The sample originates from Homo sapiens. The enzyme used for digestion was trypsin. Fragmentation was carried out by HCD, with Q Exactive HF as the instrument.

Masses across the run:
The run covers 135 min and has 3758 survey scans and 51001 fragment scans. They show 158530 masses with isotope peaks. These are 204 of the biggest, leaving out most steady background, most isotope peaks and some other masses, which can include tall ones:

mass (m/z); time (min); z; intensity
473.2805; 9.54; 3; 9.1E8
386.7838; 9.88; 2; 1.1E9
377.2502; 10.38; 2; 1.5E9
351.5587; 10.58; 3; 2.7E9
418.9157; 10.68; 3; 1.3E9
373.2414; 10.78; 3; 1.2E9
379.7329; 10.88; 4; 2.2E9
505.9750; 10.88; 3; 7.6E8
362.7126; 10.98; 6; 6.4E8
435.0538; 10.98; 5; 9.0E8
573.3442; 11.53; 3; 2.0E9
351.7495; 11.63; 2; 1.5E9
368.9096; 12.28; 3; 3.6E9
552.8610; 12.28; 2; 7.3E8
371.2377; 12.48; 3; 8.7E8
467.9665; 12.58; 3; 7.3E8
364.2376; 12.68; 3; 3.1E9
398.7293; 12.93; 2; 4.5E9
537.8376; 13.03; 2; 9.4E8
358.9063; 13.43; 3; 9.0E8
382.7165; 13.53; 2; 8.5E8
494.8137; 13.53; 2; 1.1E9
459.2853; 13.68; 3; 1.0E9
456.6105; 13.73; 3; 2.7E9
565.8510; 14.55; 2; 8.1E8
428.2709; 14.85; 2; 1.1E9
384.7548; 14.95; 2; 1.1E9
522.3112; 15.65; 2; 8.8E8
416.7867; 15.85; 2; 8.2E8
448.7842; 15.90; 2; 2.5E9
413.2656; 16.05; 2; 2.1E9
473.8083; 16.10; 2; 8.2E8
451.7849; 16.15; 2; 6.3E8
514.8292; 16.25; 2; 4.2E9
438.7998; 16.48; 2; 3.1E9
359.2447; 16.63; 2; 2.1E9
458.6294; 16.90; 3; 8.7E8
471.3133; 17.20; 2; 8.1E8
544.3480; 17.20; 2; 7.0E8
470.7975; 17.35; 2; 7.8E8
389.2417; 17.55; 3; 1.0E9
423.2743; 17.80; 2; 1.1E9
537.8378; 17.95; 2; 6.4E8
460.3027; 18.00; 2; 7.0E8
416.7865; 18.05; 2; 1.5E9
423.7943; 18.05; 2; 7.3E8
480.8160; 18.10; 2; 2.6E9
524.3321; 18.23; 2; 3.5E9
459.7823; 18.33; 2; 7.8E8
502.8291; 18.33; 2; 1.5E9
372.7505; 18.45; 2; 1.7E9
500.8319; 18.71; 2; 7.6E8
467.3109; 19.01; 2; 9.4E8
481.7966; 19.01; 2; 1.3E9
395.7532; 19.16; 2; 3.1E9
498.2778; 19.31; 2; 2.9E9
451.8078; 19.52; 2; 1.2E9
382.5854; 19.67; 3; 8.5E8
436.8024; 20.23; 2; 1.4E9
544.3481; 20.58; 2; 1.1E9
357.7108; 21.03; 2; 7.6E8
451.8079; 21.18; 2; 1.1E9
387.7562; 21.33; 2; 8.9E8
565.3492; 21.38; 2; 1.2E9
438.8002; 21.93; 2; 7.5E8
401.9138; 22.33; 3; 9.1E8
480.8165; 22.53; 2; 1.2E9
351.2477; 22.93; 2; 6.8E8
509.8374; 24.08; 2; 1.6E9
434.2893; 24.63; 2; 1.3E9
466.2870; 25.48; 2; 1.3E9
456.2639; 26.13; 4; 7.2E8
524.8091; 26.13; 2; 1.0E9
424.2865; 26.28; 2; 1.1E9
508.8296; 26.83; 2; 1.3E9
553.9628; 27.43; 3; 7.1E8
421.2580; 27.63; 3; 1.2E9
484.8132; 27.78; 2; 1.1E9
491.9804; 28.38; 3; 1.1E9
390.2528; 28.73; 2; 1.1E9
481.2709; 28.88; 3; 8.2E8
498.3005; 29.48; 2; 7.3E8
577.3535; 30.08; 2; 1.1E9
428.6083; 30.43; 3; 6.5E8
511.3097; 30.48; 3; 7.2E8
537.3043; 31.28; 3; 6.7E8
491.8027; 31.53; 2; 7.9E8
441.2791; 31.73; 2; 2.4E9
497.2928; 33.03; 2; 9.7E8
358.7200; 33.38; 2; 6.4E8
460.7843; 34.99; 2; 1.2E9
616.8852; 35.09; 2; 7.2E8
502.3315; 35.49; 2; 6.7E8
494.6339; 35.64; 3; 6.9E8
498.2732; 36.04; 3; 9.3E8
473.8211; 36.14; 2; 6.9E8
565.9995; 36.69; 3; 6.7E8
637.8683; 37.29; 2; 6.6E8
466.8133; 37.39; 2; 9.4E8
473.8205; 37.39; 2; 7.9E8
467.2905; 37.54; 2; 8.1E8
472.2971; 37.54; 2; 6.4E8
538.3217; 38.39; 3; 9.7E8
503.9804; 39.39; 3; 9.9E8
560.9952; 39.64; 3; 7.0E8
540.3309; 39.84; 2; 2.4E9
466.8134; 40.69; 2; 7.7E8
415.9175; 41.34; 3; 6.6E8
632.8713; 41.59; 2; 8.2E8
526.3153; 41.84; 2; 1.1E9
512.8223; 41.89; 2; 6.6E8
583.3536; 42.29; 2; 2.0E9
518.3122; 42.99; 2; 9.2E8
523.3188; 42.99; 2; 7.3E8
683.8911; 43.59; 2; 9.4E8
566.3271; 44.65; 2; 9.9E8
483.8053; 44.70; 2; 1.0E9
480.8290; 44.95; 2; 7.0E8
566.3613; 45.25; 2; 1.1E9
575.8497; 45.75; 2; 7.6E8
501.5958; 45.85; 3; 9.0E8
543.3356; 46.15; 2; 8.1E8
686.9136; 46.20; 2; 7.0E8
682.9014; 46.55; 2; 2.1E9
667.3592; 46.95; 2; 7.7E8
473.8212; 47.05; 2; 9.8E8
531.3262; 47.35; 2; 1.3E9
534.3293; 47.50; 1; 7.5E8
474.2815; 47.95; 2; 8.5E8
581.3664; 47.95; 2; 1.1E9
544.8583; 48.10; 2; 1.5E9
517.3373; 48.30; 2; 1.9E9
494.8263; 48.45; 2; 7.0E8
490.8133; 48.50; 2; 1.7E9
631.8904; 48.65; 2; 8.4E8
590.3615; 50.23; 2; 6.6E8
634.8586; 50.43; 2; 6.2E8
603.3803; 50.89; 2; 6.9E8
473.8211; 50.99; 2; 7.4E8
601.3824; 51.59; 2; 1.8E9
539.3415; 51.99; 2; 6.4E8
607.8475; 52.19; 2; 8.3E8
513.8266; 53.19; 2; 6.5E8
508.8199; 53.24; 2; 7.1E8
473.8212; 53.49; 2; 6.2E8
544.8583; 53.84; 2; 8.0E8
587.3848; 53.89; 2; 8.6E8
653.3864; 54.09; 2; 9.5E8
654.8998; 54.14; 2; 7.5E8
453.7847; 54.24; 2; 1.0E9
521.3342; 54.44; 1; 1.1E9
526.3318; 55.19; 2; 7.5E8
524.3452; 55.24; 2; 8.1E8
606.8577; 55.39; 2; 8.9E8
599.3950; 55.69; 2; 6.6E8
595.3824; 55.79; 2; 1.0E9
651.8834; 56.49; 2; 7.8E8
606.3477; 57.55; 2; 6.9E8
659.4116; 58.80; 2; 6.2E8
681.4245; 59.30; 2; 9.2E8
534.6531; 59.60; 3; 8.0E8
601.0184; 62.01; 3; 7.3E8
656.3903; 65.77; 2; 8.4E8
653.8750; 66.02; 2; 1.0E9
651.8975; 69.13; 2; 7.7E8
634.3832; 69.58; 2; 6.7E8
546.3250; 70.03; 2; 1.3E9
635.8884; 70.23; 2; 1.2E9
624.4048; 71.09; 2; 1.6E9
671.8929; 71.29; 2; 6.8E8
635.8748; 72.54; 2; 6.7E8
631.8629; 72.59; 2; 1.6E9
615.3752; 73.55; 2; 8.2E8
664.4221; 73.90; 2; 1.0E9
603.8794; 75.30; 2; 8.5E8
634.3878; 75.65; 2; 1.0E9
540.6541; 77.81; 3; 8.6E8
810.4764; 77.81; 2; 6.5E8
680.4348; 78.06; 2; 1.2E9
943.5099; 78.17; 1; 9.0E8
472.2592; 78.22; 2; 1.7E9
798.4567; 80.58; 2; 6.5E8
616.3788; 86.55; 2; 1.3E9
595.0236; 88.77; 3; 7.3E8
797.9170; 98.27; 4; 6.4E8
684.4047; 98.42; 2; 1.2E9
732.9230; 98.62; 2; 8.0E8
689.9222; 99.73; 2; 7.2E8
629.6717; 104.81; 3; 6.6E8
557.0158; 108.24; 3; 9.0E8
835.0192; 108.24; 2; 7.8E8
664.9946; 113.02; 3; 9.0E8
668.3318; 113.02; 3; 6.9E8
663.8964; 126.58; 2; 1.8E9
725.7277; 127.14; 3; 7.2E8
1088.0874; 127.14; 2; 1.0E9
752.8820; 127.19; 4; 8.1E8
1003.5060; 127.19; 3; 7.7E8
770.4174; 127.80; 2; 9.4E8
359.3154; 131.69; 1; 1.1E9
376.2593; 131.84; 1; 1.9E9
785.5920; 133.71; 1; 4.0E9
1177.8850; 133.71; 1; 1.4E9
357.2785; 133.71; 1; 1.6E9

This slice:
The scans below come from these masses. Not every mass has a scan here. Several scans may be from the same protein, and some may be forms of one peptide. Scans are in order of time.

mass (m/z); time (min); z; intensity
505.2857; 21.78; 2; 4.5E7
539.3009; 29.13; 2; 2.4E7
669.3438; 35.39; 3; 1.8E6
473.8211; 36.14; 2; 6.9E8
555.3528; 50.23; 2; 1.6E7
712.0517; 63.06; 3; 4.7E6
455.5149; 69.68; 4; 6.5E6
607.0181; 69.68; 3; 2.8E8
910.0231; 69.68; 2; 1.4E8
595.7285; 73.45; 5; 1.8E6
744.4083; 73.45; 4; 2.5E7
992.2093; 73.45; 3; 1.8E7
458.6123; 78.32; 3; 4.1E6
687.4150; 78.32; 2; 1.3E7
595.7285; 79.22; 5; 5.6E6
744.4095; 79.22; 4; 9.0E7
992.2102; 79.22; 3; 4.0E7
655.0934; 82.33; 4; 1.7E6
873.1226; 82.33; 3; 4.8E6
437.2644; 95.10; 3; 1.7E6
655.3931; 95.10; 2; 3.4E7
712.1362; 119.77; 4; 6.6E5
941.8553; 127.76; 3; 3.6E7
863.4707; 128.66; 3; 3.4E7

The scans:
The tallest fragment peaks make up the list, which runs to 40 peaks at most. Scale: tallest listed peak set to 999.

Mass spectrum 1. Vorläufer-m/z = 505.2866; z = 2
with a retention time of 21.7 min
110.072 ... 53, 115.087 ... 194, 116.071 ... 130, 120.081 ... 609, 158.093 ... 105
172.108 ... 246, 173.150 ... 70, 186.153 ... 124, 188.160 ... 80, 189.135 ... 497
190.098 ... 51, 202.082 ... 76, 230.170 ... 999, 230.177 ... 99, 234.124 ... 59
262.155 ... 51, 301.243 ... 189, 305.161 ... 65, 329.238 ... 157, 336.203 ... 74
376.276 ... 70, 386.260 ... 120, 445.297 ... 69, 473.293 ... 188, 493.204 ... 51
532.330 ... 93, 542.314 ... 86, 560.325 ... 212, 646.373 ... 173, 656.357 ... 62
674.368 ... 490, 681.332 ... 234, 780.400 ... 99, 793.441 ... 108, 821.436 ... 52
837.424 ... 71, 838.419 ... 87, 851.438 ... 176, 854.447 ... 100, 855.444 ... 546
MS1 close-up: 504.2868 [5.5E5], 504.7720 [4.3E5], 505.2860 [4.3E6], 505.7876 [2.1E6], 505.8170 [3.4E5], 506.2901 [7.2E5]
Call: [TMT6plex]-VGSSNFR[Methyl]
Reliability: good, 90%
Protein: Keratin, type II cytoskeletal 8 (KRT8, P05787) (or a close relative)
What each peak is: 230.170 is intact tag; 120.081 is imm(F); 189.135 is y1; 674.368 is b5; 172.108 is y1-NH3; 681.332 is y6; 560.325 is b4; 301.243 is a1; 473.293 is b3; 646.373 is a5; 329.238 is b1; 386.260 is b2; 793.441 is a6; 532.330 is a4; 542.314 is b4-H2O; 202.082 is internal-SN; 336.203 is y2; 445.297 is a3; 656.357 is b5-H2O; 821.436 is b6

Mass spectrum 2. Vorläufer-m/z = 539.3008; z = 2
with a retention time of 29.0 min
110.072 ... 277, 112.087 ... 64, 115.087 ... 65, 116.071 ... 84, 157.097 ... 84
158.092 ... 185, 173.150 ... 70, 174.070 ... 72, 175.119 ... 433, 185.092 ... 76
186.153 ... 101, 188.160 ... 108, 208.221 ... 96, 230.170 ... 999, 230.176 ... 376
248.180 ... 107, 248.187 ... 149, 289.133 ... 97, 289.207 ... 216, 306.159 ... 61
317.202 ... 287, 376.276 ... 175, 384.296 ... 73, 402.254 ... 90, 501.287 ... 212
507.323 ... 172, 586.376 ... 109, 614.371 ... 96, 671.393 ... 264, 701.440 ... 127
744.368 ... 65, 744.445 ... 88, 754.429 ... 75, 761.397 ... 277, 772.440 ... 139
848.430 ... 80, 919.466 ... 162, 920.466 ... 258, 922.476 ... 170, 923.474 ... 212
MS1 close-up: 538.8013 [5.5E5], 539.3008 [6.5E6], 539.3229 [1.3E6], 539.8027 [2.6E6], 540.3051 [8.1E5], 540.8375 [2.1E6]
Call: [TMT6plex]-SPSLGTMR
Reliability: firm, 99%
Protein: Fructosamine-3-kinase (FN3K, Q9H479)
What each peak is: 230.170 is intact tag; 175.119 is y1; 317.202 is b1; 761.397 is y7; 671.393 is b5; 289.207 is a1; 501.287 is b3; 158.092 is y1-NH3; 772.440 is b6; 586.376 is a4; 289.133 is y2-NH3; 614.371 is b4; 744.445 is a6; 754.429 is b6-H2O; 744.368 is y7-NH3; 112.087 is imm(R-NH3); 306.159 is y2

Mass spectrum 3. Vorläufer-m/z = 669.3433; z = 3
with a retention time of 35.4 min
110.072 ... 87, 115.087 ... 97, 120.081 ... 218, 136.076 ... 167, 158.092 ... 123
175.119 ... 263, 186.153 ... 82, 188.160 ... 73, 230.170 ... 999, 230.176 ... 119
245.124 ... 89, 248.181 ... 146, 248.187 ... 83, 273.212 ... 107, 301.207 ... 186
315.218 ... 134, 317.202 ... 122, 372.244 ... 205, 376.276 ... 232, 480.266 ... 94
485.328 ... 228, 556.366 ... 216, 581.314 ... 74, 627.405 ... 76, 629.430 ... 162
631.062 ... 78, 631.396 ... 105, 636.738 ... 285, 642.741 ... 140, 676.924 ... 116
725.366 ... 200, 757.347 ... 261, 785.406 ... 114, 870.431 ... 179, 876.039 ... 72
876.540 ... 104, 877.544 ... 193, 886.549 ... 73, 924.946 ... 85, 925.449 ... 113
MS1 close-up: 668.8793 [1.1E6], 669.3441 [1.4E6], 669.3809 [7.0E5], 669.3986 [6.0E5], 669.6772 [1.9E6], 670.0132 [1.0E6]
Call: [TMT6plex]-SYTSGPGSR[Methyl]ISSSSFSR
Reliability: speculative, 35%
Alternative assignments: something else - fair, 65%
Protein: Keratin, type II cytoskeletal 8 (KRT8, P05787) (or a close relative), if the peptide is right
What each peak is: 230.170 is intact tag; 175.119 is y1; 757.347 is y7; 120.081 is imm(F); 725.366 is b5; 870.431 is y8; 136.076 is imm(Y); 158.092 is y1-NH3; 317.202 is b1; 480.266 is b2; 245.124 is y2-NH3; 581.314 is b3

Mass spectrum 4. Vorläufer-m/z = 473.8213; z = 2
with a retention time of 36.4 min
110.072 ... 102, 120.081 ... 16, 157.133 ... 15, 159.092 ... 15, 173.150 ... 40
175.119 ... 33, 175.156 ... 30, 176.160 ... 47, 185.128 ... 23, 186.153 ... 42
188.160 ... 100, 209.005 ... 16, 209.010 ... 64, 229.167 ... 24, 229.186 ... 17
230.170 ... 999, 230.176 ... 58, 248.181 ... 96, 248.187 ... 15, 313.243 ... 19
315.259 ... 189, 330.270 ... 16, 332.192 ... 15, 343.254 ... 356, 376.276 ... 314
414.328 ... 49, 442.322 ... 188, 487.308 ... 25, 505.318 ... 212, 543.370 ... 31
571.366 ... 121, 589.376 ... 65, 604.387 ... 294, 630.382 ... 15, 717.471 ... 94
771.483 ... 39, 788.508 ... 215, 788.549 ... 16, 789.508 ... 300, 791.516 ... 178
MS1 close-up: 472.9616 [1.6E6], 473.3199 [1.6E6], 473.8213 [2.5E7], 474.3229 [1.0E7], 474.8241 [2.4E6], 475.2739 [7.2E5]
Call: unassigned

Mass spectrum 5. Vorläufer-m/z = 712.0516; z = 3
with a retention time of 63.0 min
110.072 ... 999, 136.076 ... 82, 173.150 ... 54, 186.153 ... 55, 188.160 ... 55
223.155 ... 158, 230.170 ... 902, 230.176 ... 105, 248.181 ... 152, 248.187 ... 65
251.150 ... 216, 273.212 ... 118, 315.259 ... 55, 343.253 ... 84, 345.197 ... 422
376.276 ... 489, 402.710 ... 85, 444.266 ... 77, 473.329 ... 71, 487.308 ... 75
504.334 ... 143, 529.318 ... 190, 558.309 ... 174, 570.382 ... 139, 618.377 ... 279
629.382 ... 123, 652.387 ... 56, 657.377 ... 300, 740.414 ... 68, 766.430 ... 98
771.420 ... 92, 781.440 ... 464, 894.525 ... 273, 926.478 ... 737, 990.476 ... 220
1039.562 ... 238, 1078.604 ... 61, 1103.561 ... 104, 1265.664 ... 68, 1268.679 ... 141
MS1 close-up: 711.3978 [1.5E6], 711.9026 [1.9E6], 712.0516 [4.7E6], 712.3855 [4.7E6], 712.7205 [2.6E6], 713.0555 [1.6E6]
Call: [TMT6plex]-LGEQM[Oxidation]ADLHLYNQK[TMT6plex]
Reliability: firm, 99%
Protein: Fructosamine-3-kinase (FN3K, Q9H479)
What each peak is: 110.072 is imm(H); 230.170 is intact tag; 926.478 is b7-CH4SO; 376.276 is y1; 781.440 is y4; 657.377 is b4; 618.377 is y3; 894.525 is y5; 1039.562 is b8-CH4SO; 990.476 is b7; 251.150 is internal-LH; 529.318 is b3; 223.155 is internal-LH-CO; 504.334 is y2; 629.382 is a4; 1103.561 is b8; 343.253 is b1; 136.076 is imm(Y); 487.308 is y2-NH3; 740.414 is b5-CH4SO; 315.259 is a1

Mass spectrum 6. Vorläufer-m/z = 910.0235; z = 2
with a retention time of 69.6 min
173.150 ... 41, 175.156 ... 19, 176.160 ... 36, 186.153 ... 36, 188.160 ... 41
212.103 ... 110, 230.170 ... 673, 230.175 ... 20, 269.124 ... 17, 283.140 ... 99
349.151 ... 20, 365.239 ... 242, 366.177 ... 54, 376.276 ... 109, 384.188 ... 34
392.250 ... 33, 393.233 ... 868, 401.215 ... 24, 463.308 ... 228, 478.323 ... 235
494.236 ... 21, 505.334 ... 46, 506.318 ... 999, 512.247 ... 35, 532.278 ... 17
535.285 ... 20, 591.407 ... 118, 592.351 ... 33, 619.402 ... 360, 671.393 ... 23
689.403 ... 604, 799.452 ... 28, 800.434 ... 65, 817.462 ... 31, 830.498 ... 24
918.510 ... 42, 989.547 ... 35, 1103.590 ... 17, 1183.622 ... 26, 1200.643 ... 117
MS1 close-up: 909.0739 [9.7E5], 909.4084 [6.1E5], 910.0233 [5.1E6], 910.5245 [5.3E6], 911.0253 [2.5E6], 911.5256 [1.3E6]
Call: [TMT6plex]-YLIPNATQPESK[TMT6plex]
Reliability: firm, 99%
Protein: 14-3-3 protein beta/alpha (YWHAB, P31946)
What each peak is: 506.318 is b2; 393.233 is b1; 230.170 is intact tag; 689.403 is y4; 619.402 is b3; 365.239 is a1; 478.323 is a2; 463.308 is y2; 591.407 is a3; 1200.643 is y9; 212.103 is internal-PN; 376.276 is y1; 283.140 is internal-PNA; 800.434 is y5-NH3; 918.510 is y6; 989.547 is y7; 512.247 is internal-PNATQ; 384.188 is internal-PNAT; 592.351 is y3; 817.462 is y5; 799.452 is y5-H2O; 1183.622 is y9-NH3; 830.498 is b5; 671.393 is y4-H2O; 1103.590 is y8

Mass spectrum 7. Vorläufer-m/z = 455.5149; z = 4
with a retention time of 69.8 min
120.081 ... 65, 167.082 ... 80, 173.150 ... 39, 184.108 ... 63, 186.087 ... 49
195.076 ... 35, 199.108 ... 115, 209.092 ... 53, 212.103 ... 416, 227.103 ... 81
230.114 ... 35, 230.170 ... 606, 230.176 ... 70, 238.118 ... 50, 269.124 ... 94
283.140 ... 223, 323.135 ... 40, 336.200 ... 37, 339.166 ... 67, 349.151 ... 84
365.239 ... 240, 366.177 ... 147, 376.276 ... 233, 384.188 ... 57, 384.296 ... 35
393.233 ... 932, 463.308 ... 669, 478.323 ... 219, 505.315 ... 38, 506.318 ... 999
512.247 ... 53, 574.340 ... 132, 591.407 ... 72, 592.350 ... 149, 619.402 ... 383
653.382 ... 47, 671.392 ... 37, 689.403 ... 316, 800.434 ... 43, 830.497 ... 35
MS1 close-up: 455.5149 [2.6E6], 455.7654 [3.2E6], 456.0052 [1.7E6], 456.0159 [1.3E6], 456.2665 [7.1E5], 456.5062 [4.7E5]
The same neutral mass as scan 6, in a different charge state and at about the same time. Shared peaks include scan 6's b1, b2, b3, b5, y1, y2, y3 and y4.
Call: [TMT6plex]-YLIPNATQPESK[TMT6plex]
Reliability: firm, 99%
Protein: 14-3-3 protein beta/alpha (YWHAB, P31946)
What each peak is: 506.318 is b2; 393.233 is b1; 463.308 is y2; 230.170 is intact tag; 212.103 is internal-PN; 619.402 is b3; 689.403 is y4; 365.239 is a1; 376.276 is y1; 283.140 is internal-PNA; 478.323 is a2; 592.350 is y3; 574.340 is y3-H2O; 199.108 is internal-PE-CO; 227.103 is internal-PE; 591.407 is a3; 184.108 is internal-PN-CO; 384.188 is internal-PNAT; 209.092 is internal-PE-H2O; 512.247 is internal-PNATQ; 186.087 is internal-NA; 800.434 is y5-NH3; 671.392 is y4-H2O; 336.200 is y4-H2O^2; 830.497 is b5; 230.114 is internal-TQ

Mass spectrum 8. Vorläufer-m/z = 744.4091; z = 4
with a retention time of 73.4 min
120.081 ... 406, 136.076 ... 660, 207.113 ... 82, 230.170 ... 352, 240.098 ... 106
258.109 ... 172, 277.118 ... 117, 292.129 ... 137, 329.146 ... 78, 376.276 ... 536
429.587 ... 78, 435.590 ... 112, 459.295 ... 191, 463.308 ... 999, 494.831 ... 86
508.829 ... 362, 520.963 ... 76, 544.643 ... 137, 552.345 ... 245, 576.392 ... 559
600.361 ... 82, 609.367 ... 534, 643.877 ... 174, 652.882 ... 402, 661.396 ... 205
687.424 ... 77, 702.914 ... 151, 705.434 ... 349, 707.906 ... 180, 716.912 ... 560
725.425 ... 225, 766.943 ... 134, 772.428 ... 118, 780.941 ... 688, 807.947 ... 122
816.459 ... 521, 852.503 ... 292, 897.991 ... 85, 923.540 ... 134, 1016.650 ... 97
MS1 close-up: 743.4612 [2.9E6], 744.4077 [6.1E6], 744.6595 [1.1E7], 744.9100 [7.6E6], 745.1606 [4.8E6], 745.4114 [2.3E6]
Call: [TMT6plex]-K[TMT6plex]QTTVSNSQQAYQEAFEISK[TMT6plex]
Reliability: firm, 99%
Protein: 14-3-3 protein beta/alpha (YWHAB, P31946)
What each peak is: 463.308 is y2; 780.941 is b10^2; 136.076 is imm(Y); 716.912 is b9^2; 576.392 is y3; 376.276 is y1; 609.367 is b7^2; 816.459 is b11^2; 120.081 is imm(F); 652.882 is b8^2; 508.829 is b5^2; 230.170 is intact tag; 705.434 is y4; 852.503 is y5; 552.345 is b6^2; 459.295 is b4^2; 707.906 is b9-H2O^2; 643.877 is b8-H2O^2; 258.109 is internal-QE; 292.129 is internal-YQ; 923.540 is y6; 807.947 is b11-NH3^2; 772.428 is b10-NH3^2; 277.118 is internal-FE; 240.098 is internal-QE-H2O; 1016.650 is b5; 897.991 is b12^2; 600.361 is b7-H2O^2; 329.146 is internal-QEA; 687.424 is y4-H2O

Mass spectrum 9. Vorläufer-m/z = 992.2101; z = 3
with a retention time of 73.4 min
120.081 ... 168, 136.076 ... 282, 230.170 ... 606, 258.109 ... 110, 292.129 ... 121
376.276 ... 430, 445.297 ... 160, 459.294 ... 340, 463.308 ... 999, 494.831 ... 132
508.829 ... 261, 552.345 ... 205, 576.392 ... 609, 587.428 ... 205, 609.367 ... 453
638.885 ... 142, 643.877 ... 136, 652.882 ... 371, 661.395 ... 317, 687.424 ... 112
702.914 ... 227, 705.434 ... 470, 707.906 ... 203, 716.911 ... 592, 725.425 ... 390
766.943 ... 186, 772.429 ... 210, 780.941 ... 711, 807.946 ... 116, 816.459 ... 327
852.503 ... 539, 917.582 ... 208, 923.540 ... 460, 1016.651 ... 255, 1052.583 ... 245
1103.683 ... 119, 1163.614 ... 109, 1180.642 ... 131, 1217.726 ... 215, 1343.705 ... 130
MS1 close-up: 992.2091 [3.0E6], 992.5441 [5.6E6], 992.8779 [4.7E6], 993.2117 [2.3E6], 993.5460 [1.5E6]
Same neutral mass as scan 8, at another charge and at about the same time. Recurring here: that scan's b10^2, b11^2, y1, y2, y3, y4, y5 and y6.
Call: [TMT6plex]-K[TMT6plex]QTTVSNSQQAYQEAFEISK[TMT6plex]
Reliability: firm, 99%
Protein: 14-3-3 protein beta/alpha (YWHAB, P31946)
What each peak is: 463.308 is y2; 780.941 is b10^2; 576.392 is y3; 230.170 is intact tag; 716.911 is b9^2; 852.503 is y5; 705.434 is y4; 923.540 is y6; 609.367 is b7^2; 376.276 is y1; 652.882 is b8^2; 459.294 is b4^2; 816.459 is b11^2; 136.076 is imm(Y); 508.829 is b5^2; 1016.651 is b5; 1052.583 is y7; 1217.726 is b7; 772.429 is b10-NH3^2; 917.582 is b4; 587.428 is b1; 552.345 is b6^2; 707.906 is b9-H2O^2; 120.081 is imm(F); 445.297 is y2-H2O; 643.877 is b8-H2O^2; 1180.642 is y8; 1343.705 is y9; 292.129 is internal-YQ; 1103.683 is b6; 807.946 is b11-NH3^2; 687.424 is y4-H2O; 258.109 is internal-QE; 1163.614 is y8-NH3

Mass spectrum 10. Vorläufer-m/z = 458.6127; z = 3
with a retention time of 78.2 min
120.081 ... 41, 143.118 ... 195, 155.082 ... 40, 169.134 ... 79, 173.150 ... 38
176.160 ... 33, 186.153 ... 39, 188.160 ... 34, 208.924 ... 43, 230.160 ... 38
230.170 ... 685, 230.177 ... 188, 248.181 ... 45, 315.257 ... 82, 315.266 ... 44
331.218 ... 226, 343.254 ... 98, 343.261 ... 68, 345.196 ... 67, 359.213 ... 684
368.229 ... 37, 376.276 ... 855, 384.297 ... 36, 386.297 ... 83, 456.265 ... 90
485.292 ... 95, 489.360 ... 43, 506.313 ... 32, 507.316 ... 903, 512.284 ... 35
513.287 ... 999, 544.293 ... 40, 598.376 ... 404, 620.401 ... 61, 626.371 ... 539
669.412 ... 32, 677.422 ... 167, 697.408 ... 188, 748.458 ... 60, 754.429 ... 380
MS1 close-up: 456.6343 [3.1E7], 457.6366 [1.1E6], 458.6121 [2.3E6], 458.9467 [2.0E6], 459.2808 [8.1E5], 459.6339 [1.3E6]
Call: [TMT6plex]-EPGIAGLMK[TMT6plex]
Reliability: firm, 99%
Protein: Thymocyte nuclear protein 1 (THYN1, Q9P016)
What each peak is: 513.287 is b3; 507.316 is y2; 376.276 is y1; 230.170 is intact tag; 359.213 is b1; 626.371 is b4; 598.376 is a4; 754.429 is b6; 331.218 is a1; 697.408 is b5; 677.422 is y4; 485.292 is a3; 456.265 is b2; 620.401 is y3; 748.458 is y5; 155.082 is internal-PG; 669.412 is a5

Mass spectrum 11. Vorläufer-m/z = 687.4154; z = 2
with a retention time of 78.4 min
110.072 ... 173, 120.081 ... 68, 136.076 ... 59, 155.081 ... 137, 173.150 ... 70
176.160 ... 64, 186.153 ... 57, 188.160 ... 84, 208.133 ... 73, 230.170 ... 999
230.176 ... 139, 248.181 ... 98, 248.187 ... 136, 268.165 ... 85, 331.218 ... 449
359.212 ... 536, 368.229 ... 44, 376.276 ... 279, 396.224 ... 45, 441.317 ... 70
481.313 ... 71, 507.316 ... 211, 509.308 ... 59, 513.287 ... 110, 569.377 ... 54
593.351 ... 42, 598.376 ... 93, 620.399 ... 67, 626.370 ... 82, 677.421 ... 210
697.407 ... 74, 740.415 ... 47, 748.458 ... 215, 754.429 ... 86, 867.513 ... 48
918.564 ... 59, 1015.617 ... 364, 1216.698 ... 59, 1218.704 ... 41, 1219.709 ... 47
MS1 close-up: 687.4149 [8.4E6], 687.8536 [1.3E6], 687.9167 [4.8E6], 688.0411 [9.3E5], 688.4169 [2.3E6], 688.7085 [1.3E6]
The same neutral mass as scan 10, at another charge and at about the same time. Recurring here: scan 10's b4, b5, b6, y1, y2, y3, y4 and y5.
Call: [TMT6plex]-EPGIAGLMK[TMT6plex]
Reliability: firm, 99%
Protein: Thymocyte nuclear protein 1 (THYN1, Q9P016)
What each peak is: 230.170 is intact tag; 359.212 is b1; 331.218 is a1; 1015.617 is y8; 376.276 is y1; 748.458 is y5; 507.316 is y2; 677.421 is y4; 155.081 is internal-PG; 513.287 is b3; 598.376 is a4; 754.429 is b6; 268.165 is internal-PGI; 626.370 is b4; 697.407 is b5; 620.399 is y3; 509.308 is internal-PGIAGL; 918.564 is y7; 867.513 is b7; 396.224 is internal-PGIAG

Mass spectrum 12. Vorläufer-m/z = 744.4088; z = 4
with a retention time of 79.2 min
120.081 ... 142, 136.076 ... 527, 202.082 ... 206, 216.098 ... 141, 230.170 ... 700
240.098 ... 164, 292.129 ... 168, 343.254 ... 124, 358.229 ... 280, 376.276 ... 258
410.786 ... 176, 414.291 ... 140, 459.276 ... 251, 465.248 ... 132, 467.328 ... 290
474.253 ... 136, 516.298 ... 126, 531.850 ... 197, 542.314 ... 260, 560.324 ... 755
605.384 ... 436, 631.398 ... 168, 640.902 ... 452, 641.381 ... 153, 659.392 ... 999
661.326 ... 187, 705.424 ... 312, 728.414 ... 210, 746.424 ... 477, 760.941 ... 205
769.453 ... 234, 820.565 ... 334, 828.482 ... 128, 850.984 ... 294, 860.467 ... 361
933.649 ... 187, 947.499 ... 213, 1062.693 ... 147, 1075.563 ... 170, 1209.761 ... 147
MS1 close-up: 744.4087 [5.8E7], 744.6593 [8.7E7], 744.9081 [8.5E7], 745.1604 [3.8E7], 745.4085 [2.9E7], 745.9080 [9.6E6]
Call: [TMT6plex]-QTTVSNSQQAYQEAFEISK[TMT6plex]K[TMT6plex]
Reliability: firm, 99%
Protein: 14-3-3 protein beta/alpha (YWHAB, P31946)
What each peak is: 659.392 is b4; 560.324 is b3; 230.170 is intact tag; 136.076 is imm(Y); 746.424 is b5; 640.902 is y7^2; 605.384 is y6^2; 860.467 is b6; 820.565 is y3; 705.424 is y8^2; 850.984 is y10^2; 467.328 is y4^2; 358.229 is b1; 542.314 is b3-H2O; 376.276 is y1; 459.276 is b2; 769.453 is y9^2; 947.499 is b7; 728.414 is b5-H2O; 202.082 is internal-SN; 760.941 is y9-NH3^2; 531.850 is y5^2; 933.649 is y4; 410.786 is y3^2; 1075.563 is b8; 292.129 is internal-YQ; 631.398 is a4; 641.381 is b4-H2O; 1062.693 is y5; 1209.761 is y6; 120.081 is imm(F); 216.098 is internal-SQ

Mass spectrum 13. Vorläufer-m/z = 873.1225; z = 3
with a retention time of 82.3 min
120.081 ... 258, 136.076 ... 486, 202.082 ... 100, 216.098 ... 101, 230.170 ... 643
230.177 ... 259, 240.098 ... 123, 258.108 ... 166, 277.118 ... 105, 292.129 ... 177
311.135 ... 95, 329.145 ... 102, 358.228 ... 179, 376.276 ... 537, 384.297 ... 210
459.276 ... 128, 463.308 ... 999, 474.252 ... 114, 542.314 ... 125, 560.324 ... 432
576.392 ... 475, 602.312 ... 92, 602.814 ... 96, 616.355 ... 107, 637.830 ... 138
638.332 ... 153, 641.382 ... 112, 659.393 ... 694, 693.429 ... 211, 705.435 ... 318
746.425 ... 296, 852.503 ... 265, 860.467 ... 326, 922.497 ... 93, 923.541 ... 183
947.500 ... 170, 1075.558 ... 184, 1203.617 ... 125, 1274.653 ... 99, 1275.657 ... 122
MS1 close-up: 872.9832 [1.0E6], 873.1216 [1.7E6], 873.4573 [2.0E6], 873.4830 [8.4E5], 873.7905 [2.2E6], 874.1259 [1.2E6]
Relative to scan 12, the neutral mass is about 357.26 Da lighter. Recurring here: scan 12's b2, b3, b4, b5, b6, b7, b8 and y1. Moved by the same mass: scan 12's y3 to 463.308 (y2 here), y4 to 576.392 (y3 here), y5 to 705.435 (y4 here), y6 to 852.503 (y5 here).
Call: [TMT6plex]-QTTVSNSQQAYQEAFEISK[TMT6plex]
Reliability: firm, 99%
Protein: 14-3-3 protein beta/alpha (YWHAB, P31946)
What each peak is: 463.308 is y2; 659.393 is b4; 230.170 is intact tag; 376.276 is y1; 136.076 is imm(Y); 576.392 is y3; 560.324 is b3; 860.467 is b6; 705.435 is y4; 746.425 is b5; 852.503 is y5; 120.081 is imm(F); 1075.558 is b8; 923.541 is y6; 358.228 is b1; 292.129 is internal-YQ; 947.500 is b7; 258.108 is internal-QE; 459.276 is b2; 542.314 is b3-H2O; 1203.617 is b9; 240.098 is internal-QE-H2O; 1275.657 is b10 M+1; 641.382 is b4-H2O; 277.118 is internal-FE; 329.145 is internal-QEA; 216.098 is internal-SQ; 202.082 is internal-SN; 1274.653 is b10; 311.135 is internal-QEA-H2O

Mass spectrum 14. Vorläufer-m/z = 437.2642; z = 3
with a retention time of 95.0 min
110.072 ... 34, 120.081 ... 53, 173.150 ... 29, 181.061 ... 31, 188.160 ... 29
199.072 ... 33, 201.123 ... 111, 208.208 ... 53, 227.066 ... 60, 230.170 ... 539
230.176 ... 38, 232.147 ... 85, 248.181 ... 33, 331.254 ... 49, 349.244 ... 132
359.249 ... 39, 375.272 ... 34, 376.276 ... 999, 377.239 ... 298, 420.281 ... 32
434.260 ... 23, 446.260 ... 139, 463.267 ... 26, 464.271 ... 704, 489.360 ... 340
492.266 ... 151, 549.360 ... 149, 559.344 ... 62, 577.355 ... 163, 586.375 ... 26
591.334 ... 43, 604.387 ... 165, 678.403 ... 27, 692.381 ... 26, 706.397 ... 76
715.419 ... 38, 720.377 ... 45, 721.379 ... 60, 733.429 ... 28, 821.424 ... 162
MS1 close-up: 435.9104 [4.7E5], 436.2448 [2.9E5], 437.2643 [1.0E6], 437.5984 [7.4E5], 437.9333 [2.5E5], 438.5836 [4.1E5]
Call: [TMT6plex]-FSIEDLK[TMT6plex]
Reliability: firm, 99%
Protein: Thymocyte nuclear protein 1 (THYN1, Q9P016)
What each peak is: 376.276 is y1; 464.271 is b2; 230.170 is intact tag; 489.360 is y2; 377.239 is b1; 604.387 is y3; 577.355 is b3; 821.424 is b5; 549.360 is a3; 446.260 is b2-H2O; 349.244 is a1; 201.123 is internal-SI; 706.397 is b4; 559.344 is b3-H2O; 120.081 is imm(F); 359.249 is y1-NH3; 715.419 is y4-H2O; 733.429 is y4; 678.403 is a4; 586.375 is y3-H2O

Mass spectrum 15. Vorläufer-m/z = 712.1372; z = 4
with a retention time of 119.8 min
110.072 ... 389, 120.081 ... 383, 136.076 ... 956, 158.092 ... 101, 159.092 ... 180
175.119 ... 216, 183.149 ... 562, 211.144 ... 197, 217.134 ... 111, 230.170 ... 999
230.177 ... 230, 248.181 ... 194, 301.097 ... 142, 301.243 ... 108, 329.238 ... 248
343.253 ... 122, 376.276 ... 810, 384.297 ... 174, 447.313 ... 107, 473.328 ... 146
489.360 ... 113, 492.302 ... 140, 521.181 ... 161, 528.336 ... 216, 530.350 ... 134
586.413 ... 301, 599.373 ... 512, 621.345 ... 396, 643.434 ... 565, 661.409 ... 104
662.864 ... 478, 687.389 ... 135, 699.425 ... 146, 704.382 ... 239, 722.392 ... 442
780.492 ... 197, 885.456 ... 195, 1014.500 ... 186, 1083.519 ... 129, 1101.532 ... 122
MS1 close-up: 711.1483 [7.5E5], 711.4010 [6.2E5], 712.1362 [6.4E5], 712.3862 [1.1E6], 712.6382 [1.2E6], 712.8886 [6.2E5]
Call: [TMT6plex]-VYETYESPLPIPFGQDHGPLK[TMT6plex]
Reliability: firm, 99%
Protein: tRNA-splicing endonuclease subunit Sen2 (TSEN2, Q8NCE0)
What each peak is: 230.170 is intact tag; 136.076 is imm(Y); 376.276 is y1; 643.434 is y4; 183.149 is internal-PL-CO; 662.864 is y10^2; 722.392 is b4; 621.345 is b3; 110.072 is imm(H); 120.081 is imm(F); 586.413 is y3; 329.238 is b1; 704.382 is b4-H2O; 211.144 is internal-PL; 780.492 is y5; 885.456 is b5; 1014.500 is b6; 492.302 is b2; 1083.519 is b7-H2O; 1101.532 is b7; 489.360 is y2; 301.243 is a1

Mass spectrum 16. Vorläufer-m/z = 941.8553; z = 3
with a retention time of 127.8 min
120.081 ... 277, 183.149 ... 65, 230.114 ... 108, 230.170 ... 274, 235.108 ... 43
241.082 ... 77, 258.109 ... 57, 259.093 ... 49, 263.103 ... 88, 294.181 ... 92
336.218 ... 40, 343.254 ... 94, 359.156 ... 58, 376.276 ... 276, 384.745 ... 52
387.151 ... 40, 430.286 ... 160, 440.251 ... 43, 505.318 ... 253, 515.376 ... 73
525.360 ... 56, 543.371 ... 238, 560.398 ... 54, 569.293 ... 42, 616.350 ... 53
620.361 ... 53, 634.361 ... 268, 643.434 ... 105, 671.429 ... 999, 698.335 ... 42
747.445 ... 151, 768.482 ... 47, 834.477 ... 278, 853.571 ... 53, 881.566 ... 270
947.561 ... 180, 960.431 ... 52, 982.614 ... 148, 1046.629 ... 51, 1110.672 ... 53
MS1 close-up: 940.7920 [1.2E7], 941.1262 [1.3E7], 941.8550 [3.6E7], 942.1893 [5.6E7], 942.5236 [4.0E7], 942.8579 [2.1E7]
Call: [TMT6plex]-LSIQPLTQEEFDFVLSLEEK[TMT6plex]
Reliability: firm, 99%
Protein: Thymocyte nuclear protein 1 (THYN1, Q9P016)
What each peak is: 671.429 is b4; 834.477 is y5; 120.081 is imm(F); 376.276 is y1; 230.170 is intact tag; 881.566 is b6; 634.361 is y3; 505.318 is y2; 543.371 is b3; 947.561 is y6; 430.286 is b2; 747.445 is y4; 982.614 is b7; 230.114 is internal-TQ; 643.434 is a4; 343.254 is b1; 263.103 is internal-FD; 241.082 is internal-EE-H2O; 515.376 is a3; 359.156 is internal-TQE; 258.109 is internal-QE; 525.360 is b3-H2O; 853.571 is a6; 616.350 is y3-H2O; 1110.672 is b8; 1046.629 is y7; 259.093 is internal-EE; 768.482 is b5; 440.251 is internal-QPLT; 235.108 is internal-FD-CO; 569.293 is internal-PLTQE; 698.335 is internal-PLTQEE; 387.151 is internal-QEE

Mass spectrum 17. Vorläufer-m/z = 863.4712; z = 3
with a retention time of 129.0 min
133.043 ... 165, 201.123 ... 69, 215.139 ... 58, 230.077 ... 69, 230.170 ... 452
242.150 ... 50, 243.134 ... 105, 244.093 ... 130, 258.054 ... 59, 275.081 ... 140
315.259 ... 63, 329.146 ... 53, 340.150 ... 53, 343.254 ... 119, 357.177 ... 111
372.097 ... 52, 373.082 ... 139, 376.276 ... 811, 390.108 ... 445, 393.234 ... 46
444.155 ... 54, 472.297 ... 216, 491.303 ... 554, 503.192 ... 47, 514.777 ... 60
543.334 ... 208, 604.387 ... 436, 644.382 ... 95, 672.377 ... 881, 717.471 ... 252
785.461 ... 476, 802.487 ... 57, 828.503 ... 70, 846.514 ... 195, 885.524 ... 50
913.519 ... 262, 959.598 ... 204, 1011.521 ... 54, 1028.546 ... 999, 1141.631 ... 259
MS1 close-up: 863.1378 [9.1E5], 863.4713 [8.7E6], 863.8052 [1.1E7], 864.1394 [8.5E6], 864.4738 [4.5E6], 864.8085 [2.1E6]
Call: [TMT6plex]-IEAELQDIC[Carbamidomethyl]NDVLELLDK[TMT6plex]
Reliability: firm, 99%
Protein: 14-3-3 protein beta/alpha (YWHAB, P31946)
What each peak is: 1028.546 is b7; 672.377 is b4; 376.276 is y1; 491.303 is y2; 785.461 is b5; 230.170 is intact tag; 390.108 is internal-C[Carbamidomethyl]ND; 604.387 is y3; 913.519 is b6; 1141.631 is b8; 717.471 is y4; 472.297 is b2; 543.334 is b3; 959.598 is y6; 846.514 is y5; 133.043 is imm(C(cam)); 275.081 is internal-C[Carbamidomethyl]N; 244.093 is internal-QD; 343.254 is b1; 357.177 is internal-LQD; 243.134 is internal-EL; 644.382 is a4; 828.503 is y5-H2O; 230.077 is internal-ND; 315.259 is a1; 215.139 is internal-EL-CO; 1011.521 is b7-NH3; 329.146 is internal-NDV; 242.150 is internal-LQ; 885.524 is a6; 503.192 is internal-DIC[Carbamidomethyl]N

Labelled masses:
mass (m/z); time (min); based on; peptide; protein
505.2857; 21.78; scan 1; [TMT6plex]-VGSSNFR[Methyl]; KRT8 (or a close relative)
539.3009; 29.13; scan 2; [TMT6plex]-SPSLGTMR; FN3K
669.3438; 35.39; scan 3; [TMT6plex]-SYTSGPGSR[Methyl]ISSSSFSR (only a guess); KRT8 (or a close relative), if the peptide is right
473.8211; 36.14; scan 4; unassigned; -
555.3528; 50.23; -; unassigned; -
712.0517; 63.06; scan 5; [TMT6plex]-LGEQM[Oxidation]ADLHLYNQK[TMT6plex]; FN3K
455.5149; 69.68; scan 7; [TMT6plex]-YLIPNATQPESK[TMT6plex]; YWHAB
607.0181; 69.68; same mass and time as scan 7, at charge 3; [TMT6plex]-YLIPNATQPESK[TMT6plex]; YWHAB
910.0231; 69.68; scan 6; [TMT6plex]-YLIPNATQPESK[TMT6plex]; YWHAB
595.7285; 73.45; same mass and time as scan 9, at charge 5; [TMT6plex]-K[TMT6plex]QTTVSNSQQAYQEAFEISK[TMT6plex]; YWHAB
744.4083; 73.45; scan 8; [TMT6plex]-K[TMT6plex]QTTVSNSQQAYQEAFEISK[TMT6plex]; YWHAB
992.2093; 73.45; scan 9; [TMT6plex]-K[TMT6plex]QTTVSNSQQAYQEAFEISK[TMT6plex]; YWHAB
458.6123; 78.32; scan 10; [TMT6plex]-EPGIAGLMK[TMT6plex]; THYN1
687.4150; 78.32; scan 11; [TMT6plex]-EPGIAGLMK[TMT6plex]; THYN1
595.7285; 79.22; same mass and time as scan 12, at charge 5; [TMT6plex]-QTTVSNSQQAYQEAFEISK[TMT6plex]K[TMT6plex]; YWHAB
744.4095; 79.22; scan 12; [TMT6plex]-QTTVSNSQQAYQEAFEISK[TMT6plex]K[TMT6plex]; YWHAB
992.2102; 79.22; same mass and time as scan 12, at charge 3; [TMT6plex]-QTTVSNSQQAYQEAFEISK[TMT6plex]K[TMT6plex]; YWHAB
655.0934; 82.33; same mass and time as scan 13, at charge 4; [TMT6plex]-QTTVSNSQQAYQEAFEISK[TMT6plex]; YWHAB
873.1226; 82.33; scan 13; [TMT6plex]-QTTVSNSQQAYQEAFEISK[TMT6plex]; YWHAB
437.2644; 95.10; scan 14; [TMT6plex]-FSIEDLK[TMT6plex]; THYN1
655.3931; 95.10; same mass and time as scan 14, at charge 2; [TMT6plex]-FSIEDLK[TMT6plex]; THYN1
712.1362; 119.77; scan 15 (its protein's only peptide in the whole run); [TMT6plex]-VYETYESPLPIPFGQDHGPLK[TMT6plex]; TSEN2 (rests on one peptide)
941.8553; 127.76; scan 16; [TMT6plex]-LSIQPLTQEEFDFVLSLEEK[TMT6plex]; THYN1
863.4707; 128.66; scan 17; [TMT6plex]-IEAELQDIC[Carbamidomethyl]NDVLELLDK[TMT6plex]; YWHAB

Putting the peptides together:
- Scans 2 and 5: 2 peptides of Fructosamine-3-kinase (FN3K, Q9H479). These scans cover residues 103-116 and 298-305 of its 309 residues.
- Scans 6, 7, 8, 9, 12, 13 and 17: 5 peptides of 14-3-3 protein beta/alpha (YWHAB, P31946). These scans cover residues 88-117 and 140-160 of its 246 residues.
- Scans 10, 11, 14 and 16: 3 peptides of Thymocyte nuclear protein 1 (THYN1, Q9P016). These scans cover residues 75-81, 120-128 and 203-222 of its 225 residues.